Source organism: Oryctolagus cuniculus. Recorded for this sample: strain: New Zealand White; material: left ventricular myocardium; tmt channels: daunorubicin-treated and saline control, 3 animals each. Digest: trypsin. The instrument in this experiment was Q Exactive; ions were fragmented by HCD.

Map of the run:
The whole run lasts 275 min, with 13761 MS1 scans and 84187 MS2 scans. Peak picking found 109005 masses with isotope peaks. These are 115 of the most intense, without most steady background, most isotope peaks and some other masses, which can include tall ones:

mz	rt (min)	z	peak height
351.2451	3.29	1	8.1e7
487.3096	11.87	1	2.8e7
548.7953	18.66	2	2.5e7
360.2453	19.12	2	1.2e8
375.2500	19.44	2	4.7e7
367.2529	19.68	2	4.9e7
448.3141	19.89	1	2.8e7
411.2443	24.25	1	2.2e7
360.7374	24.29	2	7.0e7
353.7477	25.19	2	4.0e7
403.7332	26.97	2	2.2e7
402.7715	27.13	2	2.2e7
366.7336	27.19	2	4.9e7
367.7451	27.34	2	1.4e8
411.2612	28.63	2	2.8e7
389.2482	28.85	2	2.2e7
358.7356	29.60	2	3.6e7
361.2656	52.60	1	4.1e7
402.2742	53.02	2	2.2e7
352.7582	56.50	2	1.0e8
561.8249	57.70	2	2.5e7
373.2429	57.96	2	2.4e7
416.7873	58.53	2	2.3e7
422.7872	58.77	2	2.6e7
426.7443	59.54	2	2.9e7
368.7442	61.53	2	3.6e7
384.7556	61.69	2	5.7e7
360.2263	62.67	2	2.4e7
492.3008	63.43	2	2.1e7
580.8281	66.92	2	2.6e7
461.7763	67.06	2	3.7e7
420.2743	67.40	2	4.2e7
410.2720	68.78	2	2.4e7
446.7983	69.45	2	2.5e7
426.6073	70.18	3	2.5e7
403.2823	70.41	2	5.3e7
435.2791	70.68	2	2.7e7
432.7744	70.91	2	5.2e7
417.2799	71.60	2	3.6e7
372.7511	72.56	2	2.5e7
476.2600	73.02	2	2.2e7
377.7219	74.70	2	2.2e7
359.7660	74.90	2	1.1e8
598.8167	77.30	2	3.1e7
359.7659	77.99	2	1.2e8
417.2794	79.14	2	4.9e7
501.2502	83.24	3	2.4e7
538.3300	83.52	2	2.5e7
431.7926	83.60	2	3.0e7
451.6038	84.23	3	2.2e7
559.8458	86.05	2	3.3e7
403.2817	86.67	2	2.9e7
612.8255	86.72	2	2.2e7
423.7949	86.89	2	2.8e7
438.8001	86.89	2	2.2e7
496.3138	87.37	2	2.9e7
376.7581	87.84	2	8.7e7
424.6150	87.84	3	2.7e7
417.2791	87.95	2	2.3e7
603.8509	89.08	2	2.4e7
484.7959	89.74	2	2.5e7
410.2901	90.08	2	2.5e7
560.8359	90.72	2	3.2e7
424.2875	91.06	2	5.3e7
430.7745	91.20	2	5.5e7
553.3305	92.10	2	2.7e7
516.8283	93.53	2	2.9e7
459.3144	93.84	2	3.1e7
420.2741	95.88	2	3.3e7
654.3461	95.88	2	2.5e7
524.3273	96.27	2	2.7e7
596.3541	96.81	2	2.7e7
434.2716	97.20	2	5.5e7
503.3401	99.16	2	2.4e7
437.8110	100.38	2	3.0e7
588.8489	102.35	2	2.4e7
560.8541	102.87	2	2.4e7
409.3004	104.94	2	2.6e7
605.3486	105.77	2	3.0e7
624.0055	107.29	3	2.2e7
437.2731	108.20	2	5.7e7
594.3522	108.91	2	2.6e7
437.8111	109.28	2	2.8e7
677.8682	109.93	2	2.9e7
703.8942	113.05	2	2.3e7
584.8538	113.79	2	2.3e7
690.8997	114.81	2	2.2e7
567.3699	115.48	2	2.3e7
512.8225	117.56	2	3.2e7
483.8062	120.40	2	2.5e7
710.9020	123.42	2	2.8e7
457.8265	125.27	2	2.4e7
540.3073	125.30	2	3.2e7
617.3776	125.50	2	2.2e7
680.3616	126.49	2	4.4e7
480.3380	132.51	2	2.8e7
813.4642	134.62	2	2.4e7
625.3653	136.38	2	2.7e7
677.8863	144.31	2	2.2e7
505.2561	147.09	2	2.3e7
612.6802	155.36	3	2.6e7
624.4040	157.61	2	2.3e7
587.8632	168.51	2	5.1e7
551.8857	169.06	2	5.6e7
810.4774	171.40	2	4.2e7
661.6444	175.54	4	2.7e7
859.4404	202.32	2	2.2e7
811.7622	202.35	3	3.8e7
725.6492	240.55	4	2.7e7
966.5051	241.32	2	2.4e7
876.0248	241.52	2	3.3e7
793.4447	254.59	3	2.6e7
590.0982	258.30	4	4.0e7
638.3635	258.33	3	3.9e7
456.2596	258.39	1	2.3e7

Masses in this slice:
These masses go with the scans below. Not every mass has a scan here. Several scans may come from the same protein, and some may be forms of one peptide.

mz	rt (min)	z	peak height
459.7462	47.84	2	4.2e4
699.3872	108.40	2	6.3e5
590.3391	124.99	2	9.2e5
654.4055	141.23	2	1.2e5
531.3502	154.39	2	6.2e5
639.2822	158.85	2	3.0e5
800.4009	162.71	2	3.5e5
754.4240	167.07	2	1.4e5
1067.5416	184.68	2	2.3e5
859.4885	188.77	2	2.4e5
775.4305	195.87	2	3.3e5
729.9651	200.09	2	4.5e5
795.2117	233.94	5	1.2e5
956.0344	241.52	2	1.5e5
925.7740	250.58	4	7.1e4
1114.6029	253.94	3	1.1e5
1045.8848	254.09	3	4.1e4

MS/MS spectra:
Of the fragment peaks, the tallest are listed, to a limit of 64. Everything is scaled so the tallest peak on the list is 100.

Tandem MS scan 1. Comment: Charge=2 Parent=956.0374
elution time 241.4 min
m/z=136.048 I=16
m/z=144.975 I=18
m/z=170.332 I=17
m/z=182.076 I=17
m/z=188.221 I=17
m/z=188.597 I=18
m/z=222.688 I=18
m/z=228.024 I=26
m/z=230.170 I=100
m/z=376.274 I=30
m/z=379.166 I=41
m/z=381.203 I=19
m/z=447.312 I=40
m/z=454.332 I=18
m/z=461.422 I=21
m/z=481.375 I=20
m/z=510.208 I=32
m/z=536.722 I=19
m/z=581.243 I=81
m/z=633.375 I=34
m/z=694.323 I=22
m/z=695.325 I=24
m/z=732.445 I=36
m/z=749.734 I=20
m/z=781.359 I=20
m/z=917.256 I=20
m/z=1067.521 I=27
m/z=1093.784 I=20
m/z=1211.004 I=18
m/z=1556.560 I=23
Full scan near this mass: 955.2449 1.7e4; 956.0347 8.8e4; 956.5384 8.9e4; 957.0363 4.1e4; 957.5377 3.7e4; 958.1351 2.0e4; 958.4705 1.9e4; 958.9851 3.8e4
Possible sequences:
  (tmt)-C(mmts)MALSTAILVGEAK(tmt) (high, 90%)
Protein: Methylmalonate-semialdehyde/malonate-semialdehyde dehydrogenase [acylating], mitochondrial (ALDH6A1, G1U460)
Annotation:
* 230.17 = whole tag
* 376.27 = y1+
* 379.17 = b1+
* 447.31 = y2+
* 510.21 = b2+
* 581.24 = b3+
* 633.38 = y4+
* 694.32 = b4+
* 732.45 = y5+
* 781.36 = b5+

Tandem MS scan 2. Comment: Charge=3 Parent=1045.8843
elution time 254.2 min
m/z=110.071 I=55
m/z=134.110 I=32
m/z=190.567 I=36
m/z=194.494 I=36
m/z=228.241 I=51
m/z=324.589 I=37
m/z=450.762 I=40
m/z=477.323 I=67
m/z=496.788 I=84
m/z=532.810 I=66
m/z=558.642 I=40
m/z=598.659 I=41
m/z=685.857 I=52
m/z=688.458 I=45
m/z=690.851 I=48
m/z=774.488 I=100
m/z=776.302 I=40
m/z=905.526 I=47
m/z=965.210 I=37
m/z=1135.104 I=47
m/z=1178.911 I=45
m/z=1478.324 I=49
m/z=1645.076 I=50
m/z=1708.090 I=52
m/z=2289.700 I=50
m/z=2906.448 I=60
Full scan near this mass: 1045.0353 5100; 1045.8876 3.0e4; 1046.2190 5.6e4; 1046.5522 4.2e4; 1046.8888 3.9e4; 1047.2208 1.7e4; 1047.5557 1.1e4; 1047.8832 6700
Possible sequences:
  (tmt)-GLQVVEHAC(mmts)SVTSLMLGETMPSITK(tmt) (low, 55%)
Protein: Methylmalonate-semialdehyde/malonate-semialdehyde dehydrogenase [acylating], mitochondrial (ALDH6A1, G1U460), if the peptide is right
Annotation:
* 110.07 = immonium H
* 477.32 = y2+
* 496.79 = b7++
* 690.85 = b11-H2O++
* 774.49 = y5+
* 905.53 = y6+

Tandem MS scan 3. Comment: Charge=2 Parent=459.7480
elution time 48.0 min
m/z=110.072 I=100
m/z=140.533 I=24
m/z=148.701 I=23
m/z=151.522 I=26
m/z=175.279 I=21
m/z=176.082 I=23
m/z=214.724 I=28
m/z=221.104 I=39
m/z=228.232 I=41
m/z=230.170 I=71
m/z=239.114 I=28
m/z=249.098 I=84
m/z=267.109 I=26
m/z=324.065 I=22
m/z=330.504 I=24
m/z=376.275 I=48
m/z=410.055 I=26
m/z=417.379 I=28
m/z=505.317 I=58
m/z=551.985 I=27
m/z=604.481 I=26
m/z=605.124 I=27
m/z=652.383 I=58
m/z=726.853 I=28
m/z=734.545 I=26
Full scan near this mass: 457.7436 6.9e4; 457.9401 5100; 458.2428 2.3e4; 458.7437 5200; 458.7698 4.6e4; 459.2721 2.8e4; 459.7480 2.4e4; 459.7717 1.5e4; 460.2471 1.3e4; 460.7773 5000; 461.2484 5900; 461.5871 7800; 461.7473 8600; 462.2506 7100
Possible sequences: no reliable match

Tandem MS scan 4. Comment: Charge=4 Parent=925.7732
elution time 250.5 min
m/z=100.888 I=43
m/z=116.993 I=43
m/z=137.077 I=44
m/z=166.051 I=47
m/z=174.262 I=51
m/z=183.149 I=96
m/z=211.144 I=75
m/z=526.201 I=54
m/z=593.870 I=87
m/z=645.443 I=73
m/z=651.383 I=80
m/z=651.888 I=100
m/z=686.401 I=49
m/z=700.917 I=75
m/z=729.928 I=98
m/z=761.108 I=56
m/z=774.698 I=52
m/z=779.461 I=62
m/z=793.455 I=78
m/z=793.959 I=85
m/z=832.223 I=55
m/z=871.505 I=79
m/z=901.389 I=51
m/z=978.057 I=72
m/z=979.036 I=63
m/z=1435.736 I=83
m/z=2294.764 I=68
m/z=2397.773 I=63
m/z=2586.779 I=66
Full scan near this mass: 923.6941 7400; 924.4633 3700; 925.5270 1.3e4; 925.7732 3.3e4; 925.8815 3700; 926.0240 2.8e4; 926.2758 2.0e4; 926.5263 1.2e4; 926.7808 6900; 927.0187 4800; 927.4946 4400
Possible sequences:
  (tmt)-K(tmt)YSHLVDVGQVGVNVPIPVPLPMFSFTGSR as its M+1 isotope (low, 60%)
Protein: Methylmalonate-semialdehyde/malonate-semialdehyde dehydrogenase [acylating], mitochondrial (ALDH6A1, G1U460), if the peptide is right
Annotation:
* 593.87 = b6++
* 651.38 = b7++
* 651.89 = b7++ isotope
* 700.92 = b8++
* 793.46 = b10++
* 793.96 = b10++ isotope
* 871.51 = b12++
* 978.06 = b14++
* 1435.74 = y13+

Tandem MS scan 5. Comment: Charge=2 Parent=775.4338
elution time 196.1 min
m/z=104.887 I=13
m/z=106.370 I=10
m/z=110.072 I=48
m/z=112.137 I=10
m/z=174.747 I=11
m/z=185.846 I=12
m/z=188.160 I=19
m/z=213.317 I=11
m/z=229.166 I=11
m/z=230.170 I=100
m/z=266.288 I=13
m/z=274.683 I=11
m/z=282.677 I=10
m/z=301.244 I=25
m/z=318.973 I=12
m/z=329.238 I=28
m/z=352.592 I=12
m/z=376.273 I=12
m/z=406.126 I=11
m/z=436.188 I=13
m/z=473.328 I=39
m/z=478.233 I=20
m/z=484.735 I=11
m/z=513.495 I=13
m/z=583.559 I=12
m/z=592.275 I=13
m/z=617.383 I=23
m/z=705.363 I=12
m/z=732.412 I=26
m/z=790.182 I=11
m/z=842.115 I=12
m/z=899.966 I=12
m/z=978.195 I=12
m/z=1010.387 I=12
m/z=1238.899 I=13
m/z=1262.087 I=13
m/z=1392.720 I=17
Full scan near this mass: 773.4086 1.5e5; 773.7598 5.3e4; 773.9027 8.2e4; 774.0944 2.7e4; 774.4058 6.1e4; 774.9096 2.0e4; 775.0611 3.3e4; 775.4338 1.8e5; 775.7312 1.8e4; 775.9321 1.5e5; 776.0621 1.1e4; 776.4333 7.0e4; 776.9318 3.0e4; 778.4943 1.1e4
Possible sequences:
  (tmt)-VC(mmts)NLIDSGPK(tmt) (high, 90%)
Protein: Methylmalonate-semialdehyde/malonate-semialdehyde dehydrogenase [acylating], mitochondrial (ALDH6A1, G1U460)
Annotation:
* 230.17 = whole tag
* 301.24 = a1+
* 329.24 = b1+
* 376.27 = y1+
* 473.33 = y2+
* 478.23 = b2+
* 592.28 = b3+
* 617.38 = y4+
* 705.36 = b4+
* 732.41 = y5+

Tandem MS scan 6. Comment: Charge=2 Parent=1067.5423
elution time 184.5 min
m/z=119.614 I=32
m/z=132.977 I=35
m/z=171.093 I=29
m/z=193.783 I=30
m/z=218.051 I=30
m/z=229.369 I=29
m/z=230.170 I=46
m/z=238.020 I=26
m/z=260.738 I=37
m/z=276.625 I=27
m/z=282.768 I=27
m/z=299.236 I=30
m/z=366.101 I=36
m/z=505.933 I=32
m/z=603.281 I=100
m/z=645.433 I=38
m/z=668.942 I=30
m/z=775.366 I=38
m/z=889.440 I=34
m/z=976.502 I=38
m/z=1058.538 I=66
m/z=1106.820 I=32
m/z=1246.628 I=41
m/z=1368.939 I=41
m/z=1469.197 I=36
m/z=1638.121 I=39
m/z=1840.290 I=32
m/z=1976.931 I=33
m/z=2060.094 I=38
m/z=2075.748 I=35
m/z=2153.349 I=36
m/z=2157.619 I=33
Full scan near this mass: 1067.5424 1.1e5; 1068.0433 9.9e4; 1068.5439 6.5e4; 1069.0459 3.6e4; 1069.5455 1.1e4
Possible sequences:
  (tmt)-EEDATLSTPAVVMPTMGR (low, 60%)
Protein: Methylmalonate-semialdehyde/malonate-semialdehyde dehydrogenase [acylating], mitochondrial (ALDH6A1, G1U460), if the peptide is right
Annotation:
* 230.17 = whole tag
* 603.28 = b3+
* 775.37 = b5+
* 1058.54 = y10+
* 1246.63 = y12+

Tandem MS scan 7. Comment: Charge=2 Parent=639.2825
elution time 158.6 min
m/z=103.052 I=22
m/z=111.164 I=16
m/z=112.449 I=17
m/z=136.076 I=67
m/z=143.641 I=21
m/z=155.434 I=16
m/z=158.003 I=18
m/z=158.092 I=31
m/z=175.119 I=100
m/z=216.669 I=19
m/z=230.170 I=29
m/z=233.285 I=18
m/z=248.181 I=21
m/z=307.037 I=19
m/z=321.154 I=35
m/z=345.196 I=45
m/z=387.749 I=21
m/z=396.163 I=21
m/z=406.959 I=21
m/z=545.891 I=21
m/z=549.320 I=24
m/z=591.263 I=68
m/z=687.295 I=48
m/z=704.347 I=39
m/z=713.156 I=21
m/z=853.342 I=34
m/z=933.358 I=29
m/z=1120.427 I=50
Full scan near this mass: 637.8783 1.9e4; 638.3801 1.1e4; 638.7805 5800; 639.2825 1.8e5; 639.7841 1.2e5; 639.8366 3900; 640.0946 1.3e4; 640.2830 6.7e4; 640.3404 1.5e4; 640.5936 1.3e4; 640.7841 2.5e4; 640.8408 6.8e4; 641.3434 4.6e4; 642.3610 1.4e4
Possible sequences:
  (tmt)-DMDLC(mmts)SYR (very high, 99%)
Protein: Methylmalonate-semialdehyde/malonate-semialdehyde dehydrogenase [acylating], mitochondrial (ALDH6A1, G1U460)
Annotation:
* 136.08 = immonium Y
* 158.09 = y1-NH3+
* 175.12 = y1+
* 230.17 = whole tag
* 321.15 = y2-NH3+
* 345.20 = b1+
* 591.26 = b3+
* 687.30 = y5+
* 704.35 = b4+
* 853.34 = b5+
* 933.36 = y7+

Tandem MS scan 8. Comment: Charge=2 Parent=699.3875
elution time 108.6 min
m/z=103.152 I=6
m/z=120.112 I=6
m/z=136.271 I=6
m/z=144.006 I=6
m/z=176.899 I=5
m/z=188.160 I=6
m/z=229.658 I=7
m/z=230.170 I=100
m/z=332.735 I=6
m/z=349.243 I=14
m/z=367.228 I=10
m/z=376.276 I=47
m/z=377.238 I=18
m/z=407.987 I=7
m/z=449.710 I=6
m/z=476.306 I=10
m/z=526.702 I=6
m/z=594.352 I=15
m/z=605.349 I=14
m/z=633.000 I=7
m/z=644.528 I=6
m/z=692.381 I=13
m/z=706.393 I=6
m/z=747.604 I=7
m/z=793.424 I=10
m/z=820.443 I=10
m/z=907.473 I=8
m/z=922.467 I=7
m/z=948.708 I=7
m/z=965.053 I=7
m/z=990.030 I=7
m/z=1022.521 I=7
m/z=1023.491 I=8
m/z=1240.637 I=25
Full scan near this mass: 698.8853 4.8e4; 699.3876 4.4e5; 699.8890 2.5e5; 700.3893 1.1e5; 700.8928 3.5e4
Possible sequences:
  (tmt)-FVESQSDK(tmt) (very high, 99%)
Protein: Methylmalonate-semialdehyde/malonate-semialdehyde dehydrogenase [acylating], mitochondrial (ALDH6A1, G1U460)
Annotation:
* 230.17 = whole tag
* 349.24 = a1+
* 376.28 = y1+
* 377.24 = b1+
* 476.31 = b2+
* 605.35 = b3+
* 692.38 = b4+
* 706.39 = y4+
* 793.42 = y5+
* 820.44 = b5+
* 907.47 = b6+
* 922.47 = y6+

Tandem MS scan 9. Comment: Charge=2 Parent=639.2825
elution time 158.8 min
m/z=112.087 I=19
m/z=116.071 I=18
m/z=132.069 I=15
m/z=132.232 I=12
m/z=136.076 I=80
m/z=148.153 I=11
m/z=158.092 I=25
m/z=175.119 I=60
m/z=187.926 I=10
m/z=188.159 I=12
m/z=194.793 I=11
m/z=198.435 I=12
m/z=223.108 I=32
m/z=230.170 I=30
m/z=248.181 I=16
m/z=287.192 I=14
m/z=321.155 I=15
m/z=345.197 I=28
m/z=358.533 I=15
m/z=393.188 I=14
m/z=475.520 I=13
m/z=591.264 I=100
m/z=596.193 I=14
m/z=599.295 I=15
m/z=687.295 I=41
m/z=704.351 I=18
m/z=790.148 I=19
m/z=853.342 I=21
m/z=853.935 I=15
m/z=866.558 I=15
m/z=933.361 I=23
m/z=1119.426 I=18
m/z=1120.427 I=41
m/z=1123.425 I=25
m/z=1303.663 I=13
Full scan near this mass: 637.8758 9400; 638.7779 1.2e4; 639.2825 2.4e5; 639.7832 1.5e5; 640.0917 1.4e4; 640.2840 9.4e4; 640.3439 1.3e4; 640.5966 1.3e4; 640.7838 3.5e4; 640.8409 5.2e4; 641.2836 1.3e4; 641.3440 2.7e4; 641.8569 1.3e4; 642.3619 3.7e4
The same precursor as scan 7 and at about the same time. The peaks in common include that scan's b1+, b3+, b4+, b5+, y1+, y5+ and y7+.
Possible sequences:
  (tmt)-DMDLC(mmts)SYR (very high, 98%)
Protein: Methylmalonate-semialdehyde/malonate-semialdehyde dehydrogenase [acylating], mitochondrial (ALDH6A1, G1U460)
Annotation:
* 112.09 = immonium R-NH3
* 136.08 = immonium Y
* 158.09 = y1-NH3+
* 175.12 = y1+
* 230.17 = whole tag
* 321.16 = y2-NH3+
* 345.20 = b1+
* 591.26 = b3+
* 687.30 = y5+
* 704.35 = b4+
* 853.34 = b5+
* 933.36 = y7+

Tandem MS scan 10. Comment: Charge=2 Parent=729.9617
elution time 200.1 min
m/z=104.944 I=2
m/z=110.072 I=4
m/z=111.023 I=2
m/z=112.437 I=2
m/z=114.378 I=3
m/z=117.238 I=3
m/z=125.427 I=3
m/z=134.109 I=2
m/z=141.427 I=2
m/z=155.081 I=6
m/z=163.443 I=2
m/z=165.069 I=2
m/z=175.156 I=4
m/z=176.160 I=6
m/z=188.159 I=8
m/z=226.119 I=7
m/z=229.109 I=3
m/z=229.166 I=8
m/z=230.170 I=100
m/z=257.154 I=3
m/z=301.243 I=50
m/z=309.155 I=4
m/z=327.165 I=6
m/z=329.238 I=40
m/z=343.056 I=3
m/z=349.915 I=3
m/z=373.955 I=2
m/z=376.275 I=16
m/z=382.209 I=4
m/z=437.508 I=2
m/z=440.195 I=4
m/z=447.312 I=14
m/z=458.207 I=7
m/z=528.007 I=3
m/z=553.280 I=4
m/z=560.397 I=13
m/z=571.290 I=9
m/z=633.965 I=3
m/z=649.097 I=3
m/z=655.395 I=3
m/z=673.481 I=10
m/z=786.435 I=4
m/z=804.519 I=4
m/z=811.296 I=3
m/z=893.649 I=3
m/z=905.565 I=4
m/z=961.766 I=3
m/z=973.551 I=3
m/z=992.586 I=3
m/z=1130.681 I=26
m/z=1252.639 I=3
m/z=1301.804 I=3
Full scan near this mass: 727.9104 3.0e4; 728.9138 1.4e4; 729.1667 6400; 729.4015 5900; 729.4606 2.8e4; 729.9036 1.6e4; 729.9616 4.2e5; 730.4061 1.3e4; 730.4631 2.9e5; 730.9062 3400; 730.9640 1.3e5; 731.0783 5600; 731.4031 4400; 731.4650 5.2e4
Possible sequences:
  (tmt)-VPGATMLLAK(tmt) (very high, 99%)
Protein: Methylmalonate-semialdehyde/malonate-semialdehyde dehydrogenase [acylating], mitochondrial (ALDH6A1, G1U460)
Annotation:
* 155.08 = int(PG)
* 226.12 = int(PGA)
* 230.17 = whole tag
* 301.24 = a1+
* 327.17 = int(PGAT)
* 329.24 = b1+
* 376.28 = y1+
* 447.31 = y2+
* 458.21 = int(PGATM)
* 560.40 = y3+
* 571.29 = int(PGATML)
* 655.40 = b5+
* 673.48 = y4+
* 786.44 = b6+
* 804.52 = y5+
* 905.57 = y6+
* 1130.68 = y9+

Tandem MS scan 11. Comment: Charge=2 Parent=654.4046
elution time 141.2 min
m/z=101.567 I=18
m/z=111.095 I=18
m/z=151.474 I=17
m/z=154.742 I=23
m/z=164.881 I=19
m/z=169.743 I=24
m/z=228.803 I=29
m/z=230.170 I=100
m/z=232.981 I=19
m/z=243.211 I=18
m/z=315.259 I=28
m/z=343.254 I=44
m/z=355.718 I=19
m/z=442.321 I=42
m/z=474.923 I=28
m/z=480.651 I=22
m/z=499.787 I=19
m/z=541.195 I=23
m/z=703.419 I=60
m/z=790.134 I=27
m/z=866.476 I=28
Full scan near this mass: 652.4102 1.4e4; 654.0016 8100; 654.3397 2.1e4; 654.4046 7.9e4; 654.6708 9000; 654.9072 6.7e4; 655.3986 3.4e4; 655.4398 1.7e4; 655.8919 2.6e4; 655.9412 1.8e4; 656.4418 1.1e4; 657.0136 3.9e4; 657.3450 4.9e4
Possible sequences:
  (tmt)-IVYPTEK(tmt) (low, 60%)
Protein: LIM and SH3 domain protein 1 (LASP1, O77506), if the peptide is right
Annotation:
* 230.17 = whole tag
* 315.26 = a1+
* 343.25 = b1+
* 442.32 = b2+
* 703.42 = y4+
* 866.48 = y5+

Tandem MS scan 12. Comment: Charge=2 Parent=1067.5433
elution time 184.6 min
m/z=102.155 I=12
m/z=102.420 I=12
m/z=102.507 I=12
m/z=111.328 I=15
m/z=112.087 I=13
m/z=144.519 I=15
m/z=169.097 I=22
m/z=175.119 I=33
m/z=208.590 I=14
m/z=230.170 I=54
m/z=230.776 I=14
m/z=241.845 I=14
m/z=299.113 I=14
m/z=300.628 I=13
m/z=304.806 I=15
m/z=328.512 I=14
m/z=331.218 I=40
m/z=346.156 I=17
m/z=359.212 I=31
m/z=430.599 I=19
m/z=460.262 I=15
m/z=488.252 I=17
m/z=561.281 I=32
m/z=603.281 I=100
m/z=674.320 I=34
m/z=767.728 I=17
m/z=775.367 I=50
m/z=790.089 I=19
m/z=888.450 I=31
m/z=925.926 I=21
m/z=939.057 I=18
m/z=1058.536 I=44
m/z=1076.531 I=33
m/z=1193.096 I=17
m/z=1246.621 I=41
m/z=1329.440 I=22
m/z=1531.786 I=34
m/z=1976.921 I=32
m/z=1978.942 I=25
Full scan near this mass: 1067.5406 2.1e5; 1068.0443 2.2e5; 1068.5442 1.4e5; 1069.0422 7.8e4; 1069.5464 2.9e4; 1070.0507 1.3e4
Possible sequences:
  (tmt)-EEDATLSTPAVVMPTMGR (very high, 99%)
Protein: Methylmalonate-semialdehyde/malonate-semialdehyde dehydrogenase [acylating], mitochondrial (ALDH6A1, G1U460)
Annotation:
* 112.09 = immonium R-NH3
* 169.10 = int(PA)
* 175.12 = y1+
* 230.17 = whole tag
* 331.22 = a1+
* 346.16 = y3-NH3+
* 359.21 = b1+
* 460.26 = a2+
* 488.25 = b2+
* 561.28 = y5+
* 603.28 = b3+
* 674.32 = b4+
* 775.37 = b5+
* 888.45 = b6+
* 1076.53 = b8+
* 1246.62 = y12+
* 1531.79 = y15+

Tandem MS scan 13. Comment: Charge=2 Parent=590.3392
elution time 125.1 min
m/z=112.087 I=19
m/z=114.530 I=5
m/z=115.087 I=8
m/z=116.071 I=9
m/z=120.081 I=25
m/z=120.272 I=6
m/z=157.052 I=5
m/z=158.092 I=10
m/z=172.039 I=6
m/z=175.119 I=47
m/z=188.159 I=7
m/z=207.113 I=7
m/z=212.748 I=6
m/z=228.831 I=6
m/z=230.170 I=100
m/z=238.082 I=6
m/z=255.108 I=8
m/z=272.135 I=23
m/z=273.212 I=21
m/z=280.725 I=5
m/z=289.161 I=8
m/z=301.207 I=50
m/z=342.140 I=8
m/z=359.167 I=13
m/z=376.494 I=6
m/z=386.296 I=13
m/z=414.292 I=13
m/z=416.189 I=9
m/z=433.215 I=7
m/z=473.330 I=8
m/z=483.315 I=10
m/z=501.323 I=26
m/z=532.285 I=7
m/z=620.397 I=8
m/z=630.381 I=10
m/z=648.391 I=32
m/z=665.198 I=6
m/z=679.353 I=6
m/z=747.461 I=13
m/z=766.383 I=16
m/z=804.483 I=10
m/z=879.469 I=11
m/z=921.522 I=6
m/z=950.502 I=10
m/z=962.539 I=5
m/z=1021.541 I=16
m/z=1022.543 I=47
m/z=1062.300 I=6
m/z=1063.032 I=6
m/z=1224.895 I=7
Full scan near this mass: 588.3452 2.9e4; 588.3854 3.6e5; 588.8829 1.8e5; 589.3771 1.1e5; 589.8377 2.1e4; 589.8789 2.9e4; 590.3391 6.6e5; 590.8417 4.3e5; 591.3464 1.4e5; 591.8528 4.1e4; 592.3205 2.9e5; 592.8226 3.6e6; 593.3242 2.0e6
Possible sequences:
  (tmt)-AISFVGSNR (very high, 99%)
Protein: Methylmalonate-semialdehyde/malonate-semialdehyde dehydrogenase [acylating], mitochondrial (ALDH6A1, G1U460)
Annotation:
* 112.09 = immonium R-NH3
* 120.08 = immonium F
* 158.09 = y1-NH3+
* 175.12 = y1+
* 230.17 = whole tag
* 272.14 = y2-NH3+
* 273.21 = a1+
* 289.16 = y2+
* 301.21 = b1+
* 359.17 = y3-NH3+
* 386.30 = a2+
* 414.29 = b2+
* 416.19 = y4-NH3+
* 433.22 = y4+
* 473.33 = a3+
* 483.32 = b3-H2O+
* 501.32 = b3+
* 532.29 = y5+
* 620.40 = a4+
* 630.38 = b4-H2O+
* 648.39 = b4+
* 679.35 = y6+
* 747.46 = b5+
* 766.38 = y7+
* 804.48 = b6+
* 879.47 = y8+

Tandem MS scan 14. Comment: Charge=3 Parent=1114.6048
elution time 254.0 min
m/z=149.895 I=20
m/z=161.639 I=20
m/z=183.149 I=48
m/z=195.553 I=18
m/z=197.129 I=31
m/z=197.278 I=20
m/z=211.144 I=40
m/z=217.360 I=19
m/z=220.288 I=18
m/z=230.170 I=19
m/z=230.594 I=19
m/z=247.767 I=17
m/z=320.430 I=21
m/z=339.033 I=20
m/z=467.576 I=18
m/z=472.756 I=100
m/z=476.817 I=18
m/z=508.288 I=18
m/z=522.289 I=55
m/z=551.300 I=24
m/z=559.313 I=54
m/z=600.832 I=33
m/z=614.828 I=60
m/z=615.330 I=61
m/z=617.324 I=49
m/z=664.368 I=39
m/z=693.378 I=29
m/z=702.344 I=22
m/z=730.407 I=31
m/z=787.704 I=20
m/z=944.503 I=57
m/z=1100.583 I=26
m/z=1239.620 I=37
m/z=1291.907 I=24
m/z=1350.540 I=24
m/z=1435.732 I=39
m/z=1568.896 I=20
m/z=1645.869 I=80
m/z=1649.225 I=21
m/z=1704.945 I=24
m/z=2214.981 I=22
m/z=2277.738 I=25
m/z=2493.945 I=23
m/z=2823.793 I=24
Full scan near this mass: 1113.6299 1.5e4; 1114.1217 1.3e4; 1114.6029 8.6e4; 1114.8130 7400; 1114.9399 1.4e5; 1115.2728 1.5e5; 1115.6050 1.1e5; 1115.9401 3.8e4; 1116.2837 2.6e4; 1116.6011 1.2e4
Possible sequences:
  (tmt)-YSHLVDVGQVGVNVPIPVPLPMFSFTGSR (high, 90%)
Protein: Methylmalonate-semialdehyde/malonate-semialdehyde dehydrogenase [acylating], mitochondrial (ALDH6A1, G1U460)
Annotation:
* 183.15 = int(PI-CO)
* 197.13 = int(VP)
* 211.14 = int(PI)
* 230.17 = whole tag
* 472.76 = b6++
* 522.29 = b7++
* 614.83 = b9++
* 615.33 = b9++ isotope
* 617.32 = b3+
* 664.37 = b10++
* 730.41 = b4+
* 944.50 = b6+
* 1100.58 = b8+
* 1239.62 = y11+
* 1435.73 = y13+
* 1645.87 = y15+

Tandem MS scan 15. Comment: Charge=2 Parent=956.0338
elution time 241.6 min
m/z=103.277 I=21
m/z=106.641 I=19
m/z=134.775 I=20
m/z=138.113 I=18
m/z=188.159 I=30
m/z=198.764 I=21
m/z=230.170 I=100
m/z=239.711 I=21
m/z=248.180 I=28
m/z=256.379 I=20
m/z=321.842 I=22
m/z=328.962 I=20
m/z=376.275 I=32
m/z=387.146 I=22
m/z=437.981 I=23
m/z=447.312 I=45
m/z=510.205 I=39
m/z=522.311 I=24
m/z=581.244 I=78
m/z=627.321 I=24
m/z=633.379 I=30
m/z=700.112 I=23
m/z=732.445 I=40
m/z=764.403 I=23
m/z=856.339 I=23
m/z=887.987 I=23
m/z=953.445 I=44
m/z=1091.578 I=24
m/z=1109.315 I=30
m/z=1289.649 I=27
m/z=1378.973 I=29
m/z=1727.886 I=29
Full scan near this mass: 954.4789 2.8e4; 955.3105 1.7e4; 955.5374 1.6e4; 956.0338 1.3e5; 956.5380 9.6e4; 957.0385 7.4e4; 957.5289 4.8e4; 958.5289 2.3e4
The same precursor as scan 1 and at about the same time. Recurring here: that scan's b2+, b3+, y1+, y2+, y4+ and y5+.
Possible sequences:
  (tmt)-C(mmts)MALSTAILVGEAK(tmt) (very high, 99%)
Protein: Methylmalonate-semialdehyde/malonate-semialdehyde dehydrogenase [acylating], mitochondrial (ALDH6A1, G1U460)
Annotation:
* 230.17 = whole tag
* 376.28 = y1+
* 447.31 = y2+
* 510.21 = b2+
* 581.24 = b3+
* 633.38 = y4+
* 732.45 = y5+
* 953.45 = b7+

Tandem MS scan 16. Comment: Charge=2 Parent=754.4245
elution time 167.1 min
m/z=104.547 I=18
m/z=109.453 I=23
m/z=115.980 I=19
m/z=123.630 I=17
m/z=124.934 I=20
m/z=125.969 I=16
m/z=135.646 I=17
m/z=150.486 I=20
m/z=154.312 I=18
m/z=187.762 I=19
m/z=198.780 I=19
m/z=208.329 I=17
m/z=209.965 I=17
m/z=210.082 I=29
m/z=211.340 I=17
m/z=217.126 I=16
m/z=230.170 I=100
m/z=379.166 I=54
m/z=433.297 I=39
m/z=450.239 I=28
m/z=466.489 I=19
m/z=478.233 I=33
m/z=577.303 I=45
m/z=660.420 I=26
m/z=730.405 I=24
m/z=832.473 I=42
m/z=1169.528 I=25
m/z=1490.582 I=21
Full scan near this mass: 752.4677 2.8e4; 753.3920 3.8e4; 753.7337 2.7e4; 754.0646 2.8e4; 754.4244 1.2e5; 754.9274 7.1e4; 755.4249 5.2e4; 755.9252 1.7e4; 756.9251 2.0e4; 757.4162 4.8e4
Possible sequences:
  (tmt)-C(mmts)VVVGDGAVGK(tmt) (very high, 99%)
Protein: Rho-related GTP-binding protein RhoG (RHOG, G1TE13)
Annotation:
* 230.17 = whole tag
* 379.17 = b1+
* 433.30 = y2+
* 450.24 = a2+
* 478.23 = b2+
* 577.30 = b3+
* 660.42 = y5+
* 832.47 = y7+

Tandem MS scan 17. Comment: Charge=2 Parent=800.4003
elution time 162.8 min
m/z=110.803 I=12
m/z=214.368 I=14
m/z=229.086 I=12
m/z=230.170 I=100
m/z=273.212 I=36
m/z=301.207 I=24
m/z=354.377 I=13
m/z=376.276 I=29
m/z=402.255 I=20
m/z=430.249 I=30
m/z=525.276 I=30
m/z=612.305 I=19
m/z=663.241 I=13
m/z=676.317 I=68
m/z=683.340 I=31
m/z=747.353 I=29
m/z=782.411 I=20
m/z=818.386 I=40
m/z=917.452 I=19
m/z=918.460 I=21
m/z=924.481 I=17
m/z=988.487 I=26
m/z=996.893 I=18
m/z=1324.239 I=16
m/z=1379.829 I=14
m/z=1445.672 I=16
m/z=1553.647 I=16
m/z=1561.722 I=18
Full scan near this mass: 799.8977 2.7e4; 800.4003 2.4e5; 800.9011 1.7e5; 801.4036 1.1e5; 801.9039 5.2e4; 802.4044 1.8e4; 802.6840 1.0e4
Possible sequences:
  (tmt)-AEMDAAVASC(mmts)K(tmt) (very high, 99%)
Protein: Methylmalonate-semialdehyde/malonate-semialdehyde dehydrogenase [acylating], mitochondrial (ALDH6A1, G1U460)
Annotation:
* 230.17 = whole tag
* 273.21 = a1+
* 301.21 = b1+
* 376.28 = y1+
* 402.26 = a2+
* 430.25 = b2+
* 525.28 = y2+
* 612.31 = y3+
* 676.32 = b4+
* 683.34 = y4+
* 747.35 = b5+
* 782.41 = y5+
* 818.39 = b6+
* 917.45 = b7+
* 918.46 = b7+ isotope
* 924.48 = y7+
* 988.49 = b8+

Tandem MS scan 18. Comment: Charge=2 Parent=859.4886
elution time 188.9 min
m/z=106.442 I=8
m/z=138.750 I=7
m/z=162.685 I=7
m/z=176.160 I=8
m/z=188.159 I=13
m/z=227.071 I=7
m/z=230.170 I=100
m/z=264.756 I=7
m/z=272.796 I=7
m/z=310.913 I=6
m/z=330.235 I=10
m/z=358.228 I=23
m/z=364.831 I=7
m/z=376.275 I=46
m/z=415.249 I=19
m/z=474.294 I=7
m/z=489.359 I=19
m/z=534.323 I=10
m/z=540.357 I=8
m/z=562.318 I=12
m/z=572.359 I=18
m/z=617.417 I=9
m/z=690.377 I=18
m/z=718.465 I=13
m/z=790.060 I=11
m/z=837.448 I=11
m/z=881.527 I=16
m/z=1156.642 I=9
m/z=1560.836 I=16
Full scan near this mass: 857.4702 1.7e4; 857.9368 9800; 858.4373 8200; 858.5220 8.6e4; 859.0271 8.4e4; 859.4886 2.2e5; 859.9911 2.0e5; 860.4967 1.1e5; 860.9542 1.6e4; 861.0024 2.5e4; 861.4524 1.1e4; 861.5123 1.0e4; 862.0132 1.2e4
Possible sequences:
  (tmt)-QGFQFYTQLK(tmt) (very high, 99%)
Protein: Methylmalonate-semialdehyde/malonate-semialdehyde dehydrogenase [acylating], mitochondrial (ALDH6A1, G1U460)
Annotation:
* 230.17 = whole tag
* 330.24 = a1+
* 358.23 = b1+
* 376.28 = y1+
* 415.25 = b2+
* 489.36 = y2+
* 534.32 = a3+
* 562.32 = b3+
* 617.42 = y3+
* 690.38 = b4+
* 718.47 = y4+
* 837.45 = b5+
* 881.53 = y5+

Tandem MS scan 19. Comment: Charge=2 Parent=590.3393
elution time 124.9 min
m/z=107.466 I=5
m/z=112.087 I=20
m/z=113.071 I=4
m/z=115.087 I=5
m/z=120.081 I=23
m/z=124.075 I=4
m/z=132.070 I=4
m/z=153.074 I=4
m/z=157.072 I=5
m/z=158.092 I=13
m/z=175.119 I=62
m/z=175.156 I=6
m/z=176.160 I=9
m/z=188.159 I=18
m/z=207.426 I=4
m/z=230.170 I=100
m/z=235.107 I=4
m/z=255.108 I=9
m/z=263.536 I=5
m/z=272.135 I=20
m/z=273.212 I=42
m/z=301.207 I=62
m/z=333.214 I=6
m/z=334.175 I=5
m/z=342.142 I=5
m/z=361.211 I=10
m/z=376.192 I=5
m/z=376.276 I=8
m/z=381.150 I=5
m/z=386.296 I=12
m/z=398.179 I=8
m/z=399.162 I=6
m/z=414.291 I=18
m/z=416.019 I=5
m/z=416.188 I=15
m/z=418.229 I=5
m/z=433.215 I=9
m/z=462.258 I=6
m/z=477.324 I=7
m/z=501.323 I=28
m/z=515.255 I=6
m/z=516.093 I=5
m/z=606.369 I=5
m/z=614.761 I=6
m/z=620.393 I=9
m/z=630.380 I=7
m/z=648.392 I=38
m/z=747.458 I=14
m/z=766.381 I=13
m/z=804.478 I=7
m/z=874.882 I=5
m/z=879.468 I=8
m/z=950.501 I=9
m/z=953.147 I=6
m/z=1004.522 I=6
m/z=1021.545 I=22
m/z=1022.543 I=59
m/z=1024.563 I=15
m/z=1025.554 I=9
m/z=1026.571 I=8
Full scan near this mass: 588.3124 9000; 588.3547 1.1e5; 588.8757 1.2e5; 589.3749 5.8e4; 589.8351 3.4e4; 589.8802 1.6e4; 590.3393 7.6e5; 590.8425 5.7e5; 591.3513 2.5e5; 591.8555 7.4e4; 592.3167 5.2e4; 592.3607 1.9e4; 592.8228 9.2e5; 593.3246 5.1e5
The same precursor as scan 13 and at about the same time. Shared peaks include scan 13's b3+, b4+, b5+, b6+, y1+, y4+, y7+ and y8+.
Possible sequences:
  (tmt)-AISFVGSNR (very high, 99%)
Protein: Methylmalonate-semialdehyde/malonate-semialdehyde dehydrogenase [acylating], mitochondrial (ALDH6A1, G1U460)
Annotation:
* 112.09 = immonium R-NH3
* 120.08 = immonium F
* 158.09 = y1-NH3+
* 175.12 = y1+
* 230.17 = whole tag
* 235.11 = int(SF)
* 272.14 = y2-NH3+
* 273.21 = a1+
* 301.21 = b1+
* 334.18 = int(SFV)
* 376.19 = y3+
* 386.30 = a2+
* 414.29 = b2+
* 416.19 = y4-NH3+
* 433.22 = y4+
* 501.32 = b3+
* 515.26 = y5-NH3+
* 620.39 = a4+
* 630.38 = b4-H2O+
* 648.39 = b4+
* 747.46 = b5+
* 766.38 = y7+
* 804.48 = b6+
* 879.47 = y8+

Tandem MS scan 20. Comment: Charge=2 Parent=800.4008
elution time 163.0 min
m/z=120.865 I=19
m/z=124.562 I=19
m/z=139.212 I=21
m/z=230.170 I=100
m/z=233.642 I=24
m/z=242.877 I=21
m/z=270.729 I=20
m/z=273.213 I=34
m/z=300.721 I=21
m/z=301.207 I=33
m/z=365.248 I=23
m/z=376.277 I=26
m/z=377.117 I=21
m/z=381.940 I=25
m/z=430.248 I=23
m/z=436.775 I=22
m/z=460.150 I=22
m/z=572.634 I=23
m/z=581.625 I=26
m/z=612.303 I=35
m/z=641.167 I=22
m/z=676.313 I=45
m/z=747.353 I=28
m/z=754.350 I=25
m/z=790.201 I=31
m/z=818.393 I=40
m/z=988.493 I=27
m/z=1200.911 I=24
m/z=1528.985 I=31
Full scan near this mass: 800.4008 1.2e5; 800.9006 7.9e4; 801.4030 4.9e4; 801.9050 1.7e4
The same precursor as scan 17 and at about the same time. Recurring here: that scan's b1+, b2+, b4+, b5+, b6+, b8+, y1+ and y3+.
Possible sequences:
  (tmt)-AEMDAAVASC(mmts)K(tmt) (very high, 99%)
Protein: Methylmalonate-semialdehyde/malonate-semialdehyde dehydrogenase [acylating], mitochondrial (ALDH6A1, G1U460)
Annotation:
* 230.17 = whole tag
* 273.21 = a1+
* 301.21 = b1+
* 376.28 = y1+
* 430.25 = b2+
* 612.30 = y3+
* 676.31 = b4+
* 747.35 = b5+
* 818.39 = b6+
* 988.49 = b8+

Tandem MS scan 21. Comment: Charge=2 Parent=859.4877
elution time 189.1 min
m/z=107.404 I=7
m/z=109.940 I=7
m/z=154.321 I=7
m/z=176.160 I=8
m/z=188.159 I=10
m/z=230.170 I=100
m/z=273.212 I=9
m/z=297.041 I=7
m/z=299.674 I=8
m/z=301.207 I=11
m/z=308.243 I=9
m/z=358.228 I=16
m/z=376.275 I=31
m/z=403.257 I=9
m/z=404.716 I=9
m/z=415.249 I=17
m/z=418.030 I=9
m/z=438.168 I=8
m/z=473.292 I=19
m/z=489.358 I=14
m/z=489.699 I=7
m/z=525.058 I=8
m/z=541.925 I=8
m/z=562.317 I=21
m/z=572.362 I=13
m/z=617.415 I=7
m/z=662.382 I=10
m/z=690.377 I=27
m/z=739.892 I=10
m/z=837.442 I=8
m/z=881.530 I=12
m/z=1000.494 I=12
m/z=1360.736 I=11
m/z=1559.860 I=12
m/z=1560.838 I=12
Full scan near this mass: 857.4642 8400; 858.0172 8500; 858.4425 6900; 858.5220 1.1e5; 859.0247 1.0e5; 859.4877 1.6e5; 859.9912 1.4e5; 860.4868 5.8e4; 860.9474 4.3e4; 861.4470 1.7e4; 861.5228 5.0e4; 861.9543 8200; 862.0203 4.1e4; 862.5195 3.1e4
The same precursor as scan 18 and at about the same time. The peaks in common include scan 18's b2+, b3+, b4+, b5+, y1+, y2+, y3+ and y5+.
Possible sequences:
  (tmt)-QGFQFYTQLK(tmt) (very high, 99%)
Protein: Methylmalonate-semialdehyde/malonate-semialdehyde dehydrogenase [acylating], mitochondrial (ALDH6A1, G1U460)
Annotation:
* 230.17 = whole tag
* 358.23 = b1+
* 376.28 = y1+
* 415.25 = b2+
* 489.36 = y2+
* 562.32 = b3+
* 617.42 = y3+
* 662.38 = a4+
* 690.38 = b4+
* 837.44 = b5+
* 881.53 = y5+
* 1360.74 = y9+

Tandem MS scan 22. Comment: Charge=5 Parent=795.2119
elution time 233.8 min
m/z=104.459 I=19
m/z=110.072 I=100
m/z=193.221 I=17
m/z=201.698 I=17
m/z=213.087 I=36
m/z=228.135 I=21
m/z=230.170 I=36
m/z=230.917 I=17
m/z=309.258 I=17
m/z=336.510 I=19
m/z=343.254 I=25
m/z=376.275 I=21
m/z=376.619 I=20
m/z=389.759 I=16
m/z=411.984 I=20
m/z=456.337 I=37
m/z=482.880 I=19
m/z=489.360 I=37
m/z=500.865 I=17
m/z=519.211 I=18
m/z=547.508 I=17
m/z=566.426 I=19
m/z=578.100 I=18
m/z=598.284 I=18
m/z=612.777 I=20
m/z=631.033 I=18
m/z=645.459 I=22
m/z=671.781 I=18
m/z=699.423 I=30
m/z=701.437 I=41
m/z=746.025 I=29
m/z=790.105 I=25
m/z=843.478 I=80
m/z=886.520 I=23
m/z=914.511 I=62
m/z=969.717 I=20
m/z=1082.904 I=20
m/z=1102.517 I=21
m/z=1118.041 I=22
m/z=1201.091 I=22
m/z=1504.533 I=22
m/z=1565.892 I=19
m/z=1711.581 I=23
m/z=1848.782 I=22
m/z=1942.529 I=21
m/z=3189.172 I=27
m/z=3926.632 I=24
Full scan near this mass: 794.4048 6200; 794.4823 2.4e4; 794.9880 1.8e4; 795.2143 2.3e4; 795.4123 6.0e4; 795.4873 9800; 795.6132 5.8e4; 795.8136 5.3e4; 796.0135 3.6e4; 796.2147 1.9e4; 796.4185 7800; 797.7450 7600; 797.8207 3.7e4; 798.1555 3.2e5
Possible sequences:
  (tmt)-LLQDSGAPDGTLNIIHGQHEAVNFIC(mmts)DHPDIK(tmt) (high, 90%)
Protein: Methylmalonate-semialdehyde/malonate-semialdehyde dehydrogenase [acylating], mitochondrial (ALDH6A1, G1U460)
Annotation:
* 110.07 = immonium H
* 230.17 = whole tag
* 343.25 = b1+
* 376.28 = y1+
* 456.34 = b2+
* 489.36 = y2+
* 598.28 = int(PDGTLN)
* 699.42 = b4+
* 701.44 = y4+
* 843.48 = b6+
* 886.52 = a7+
* 914.51 = b7+
* 1102.52 = y7+
* 1118.04 = y17++

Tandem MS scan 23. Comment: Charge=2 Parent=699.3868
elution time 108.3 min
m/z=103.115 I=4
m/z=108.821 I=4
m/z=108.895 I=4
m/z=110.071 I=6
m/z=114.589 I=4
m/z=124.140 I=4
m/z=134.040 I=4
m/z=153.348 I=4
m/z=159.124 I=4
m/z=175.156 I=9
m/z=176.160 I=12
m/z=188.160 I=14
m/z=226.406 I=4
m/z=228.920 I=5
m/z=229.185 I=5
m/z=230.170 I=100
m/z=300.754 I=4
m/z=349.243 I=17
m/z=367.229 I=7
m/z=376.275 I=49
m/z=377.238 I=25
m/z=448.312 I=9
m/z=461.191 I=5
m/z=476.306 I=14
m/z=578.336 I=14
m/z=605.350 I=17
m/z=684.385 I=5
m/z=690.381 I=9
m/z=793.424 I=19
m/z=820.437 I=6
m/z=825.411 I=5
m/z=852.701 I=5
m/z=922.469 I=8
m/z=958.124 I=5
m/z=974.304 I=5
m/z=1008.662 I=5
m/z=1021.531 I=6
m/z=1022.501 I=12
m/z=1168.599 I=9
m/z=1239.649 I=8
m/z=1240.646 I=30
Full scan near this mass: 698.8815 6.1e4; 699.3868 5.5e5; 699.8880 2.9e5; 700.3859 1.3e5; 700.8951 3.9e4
The same precursor as scan 8 and at about the same time. Shared peaks include scan 8's b1+, b2+, b3+, b5+, y1+, y5+ and y6+.
Possible sequences:
  (tmt)-FVESQSDK(tmt) (very high, 98%)
Protein: Methylmalonate-semialdehyde/malonate-semialdehyde dehydrogenase [acylating], mitochondrial (ALDH6A1, G1U460)
Annotation:
* 230.17 = whole tag
* 349.24 = a1+
* 376.28 = y1+
* 377.24 = b1+
* 448.31 = a2+
* 476.31 = b2+
* 578.34 = y3+
* 605.35 = b3+
* 690.38 = precursor-H2O++
* 793.42 = y5+
* 820.44 = b5+
* 922.47 = y6+
* 1021.53 = y7+
* 1022.50 = b7+

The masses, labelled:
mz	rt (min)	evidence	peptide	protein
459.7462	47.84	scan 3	unlabelled	-
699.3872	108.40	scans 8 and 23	(tmt)-FVESQSDK(tmt)	ALDH6A1
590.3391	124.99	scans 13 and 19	(tmt)-AISFVGSNR	ALDH6A1
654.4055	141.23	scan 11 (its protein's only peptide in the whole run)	(tmt)-IVYPTEK(tmt) (uncertain)	LASP1, if the peptide is right (rests on one peptide)
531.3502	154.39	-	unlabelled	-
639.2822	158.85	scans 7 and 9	(tmt)-DMDLC(mmts)SYR	ALDH6A1
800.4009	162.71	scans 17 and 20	(tmt)-AEMDAAVASC(mmts)K(tmt)	ALDH6A1
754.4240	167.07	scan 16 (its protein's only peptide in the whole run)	(tmt)-C(mmts)VVVGDGAVGK(tmt)	RHOG (rests on one peptide)
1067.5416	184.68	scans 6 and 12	(tmt)-EEDATLSTPAVVMPTMGR	ALDH6A1
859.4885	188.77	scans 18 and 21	(tmt)-QGFQFYTQLK(tmt)	ALDH6A1
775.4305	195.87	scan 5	(tmt)-VC(mmts)NLIDSGPK(tmt)	ALDH6A1
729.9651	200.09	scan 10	(tmt)-VPGATMLLAK(tmt)	ALDH6A1
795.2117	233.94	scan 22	(tmt)-LLQDSGAPDGTLNIIHGQHEAVNFIC(mmts)DHPDIK(tmt)	ALDH6A1
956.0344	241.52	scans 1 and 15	(tmt)-C(mmts)MALSTAILVGEAK(tmt)	ALDH6A1
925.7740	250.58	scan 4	(tmt)-K(tmt)YSHLVDVGQVGVNVPIPVPLPMFSFTGSR as its M+1 isotope (uncertain)	ALDH6A1, if the peptide is right
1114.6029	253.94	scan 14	(tmt)-YSHLVDVGQVGVNVPIPVPLPMFSFTGSR	ALDH6A1
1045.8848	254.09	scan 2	(tmt)-GLQVVEHAC(mmts)SVTSLMLGETMPSITK(tmt) (uncertain)	ALDH6A1, if the peptide is right

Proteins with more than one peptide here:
- Scans 1, 5, 7, 8, 9, 10, 12, 13, 14, 15, 17, 18, 19, 20, 21, 22 and 23: 11 peptides of Methylmalonate-semialdehyde/malonate-semialdehyde dehydrogenase [acylating], mitochondrial (ALDH6A1, G1U460). These scans cover residues 46-53, 75-85, 164-171, 212-262, 315-328, 365-374, 458-486, 499-508 and 516-533 of its 533 residues. Scans 2, 4 and 6 may belong here too.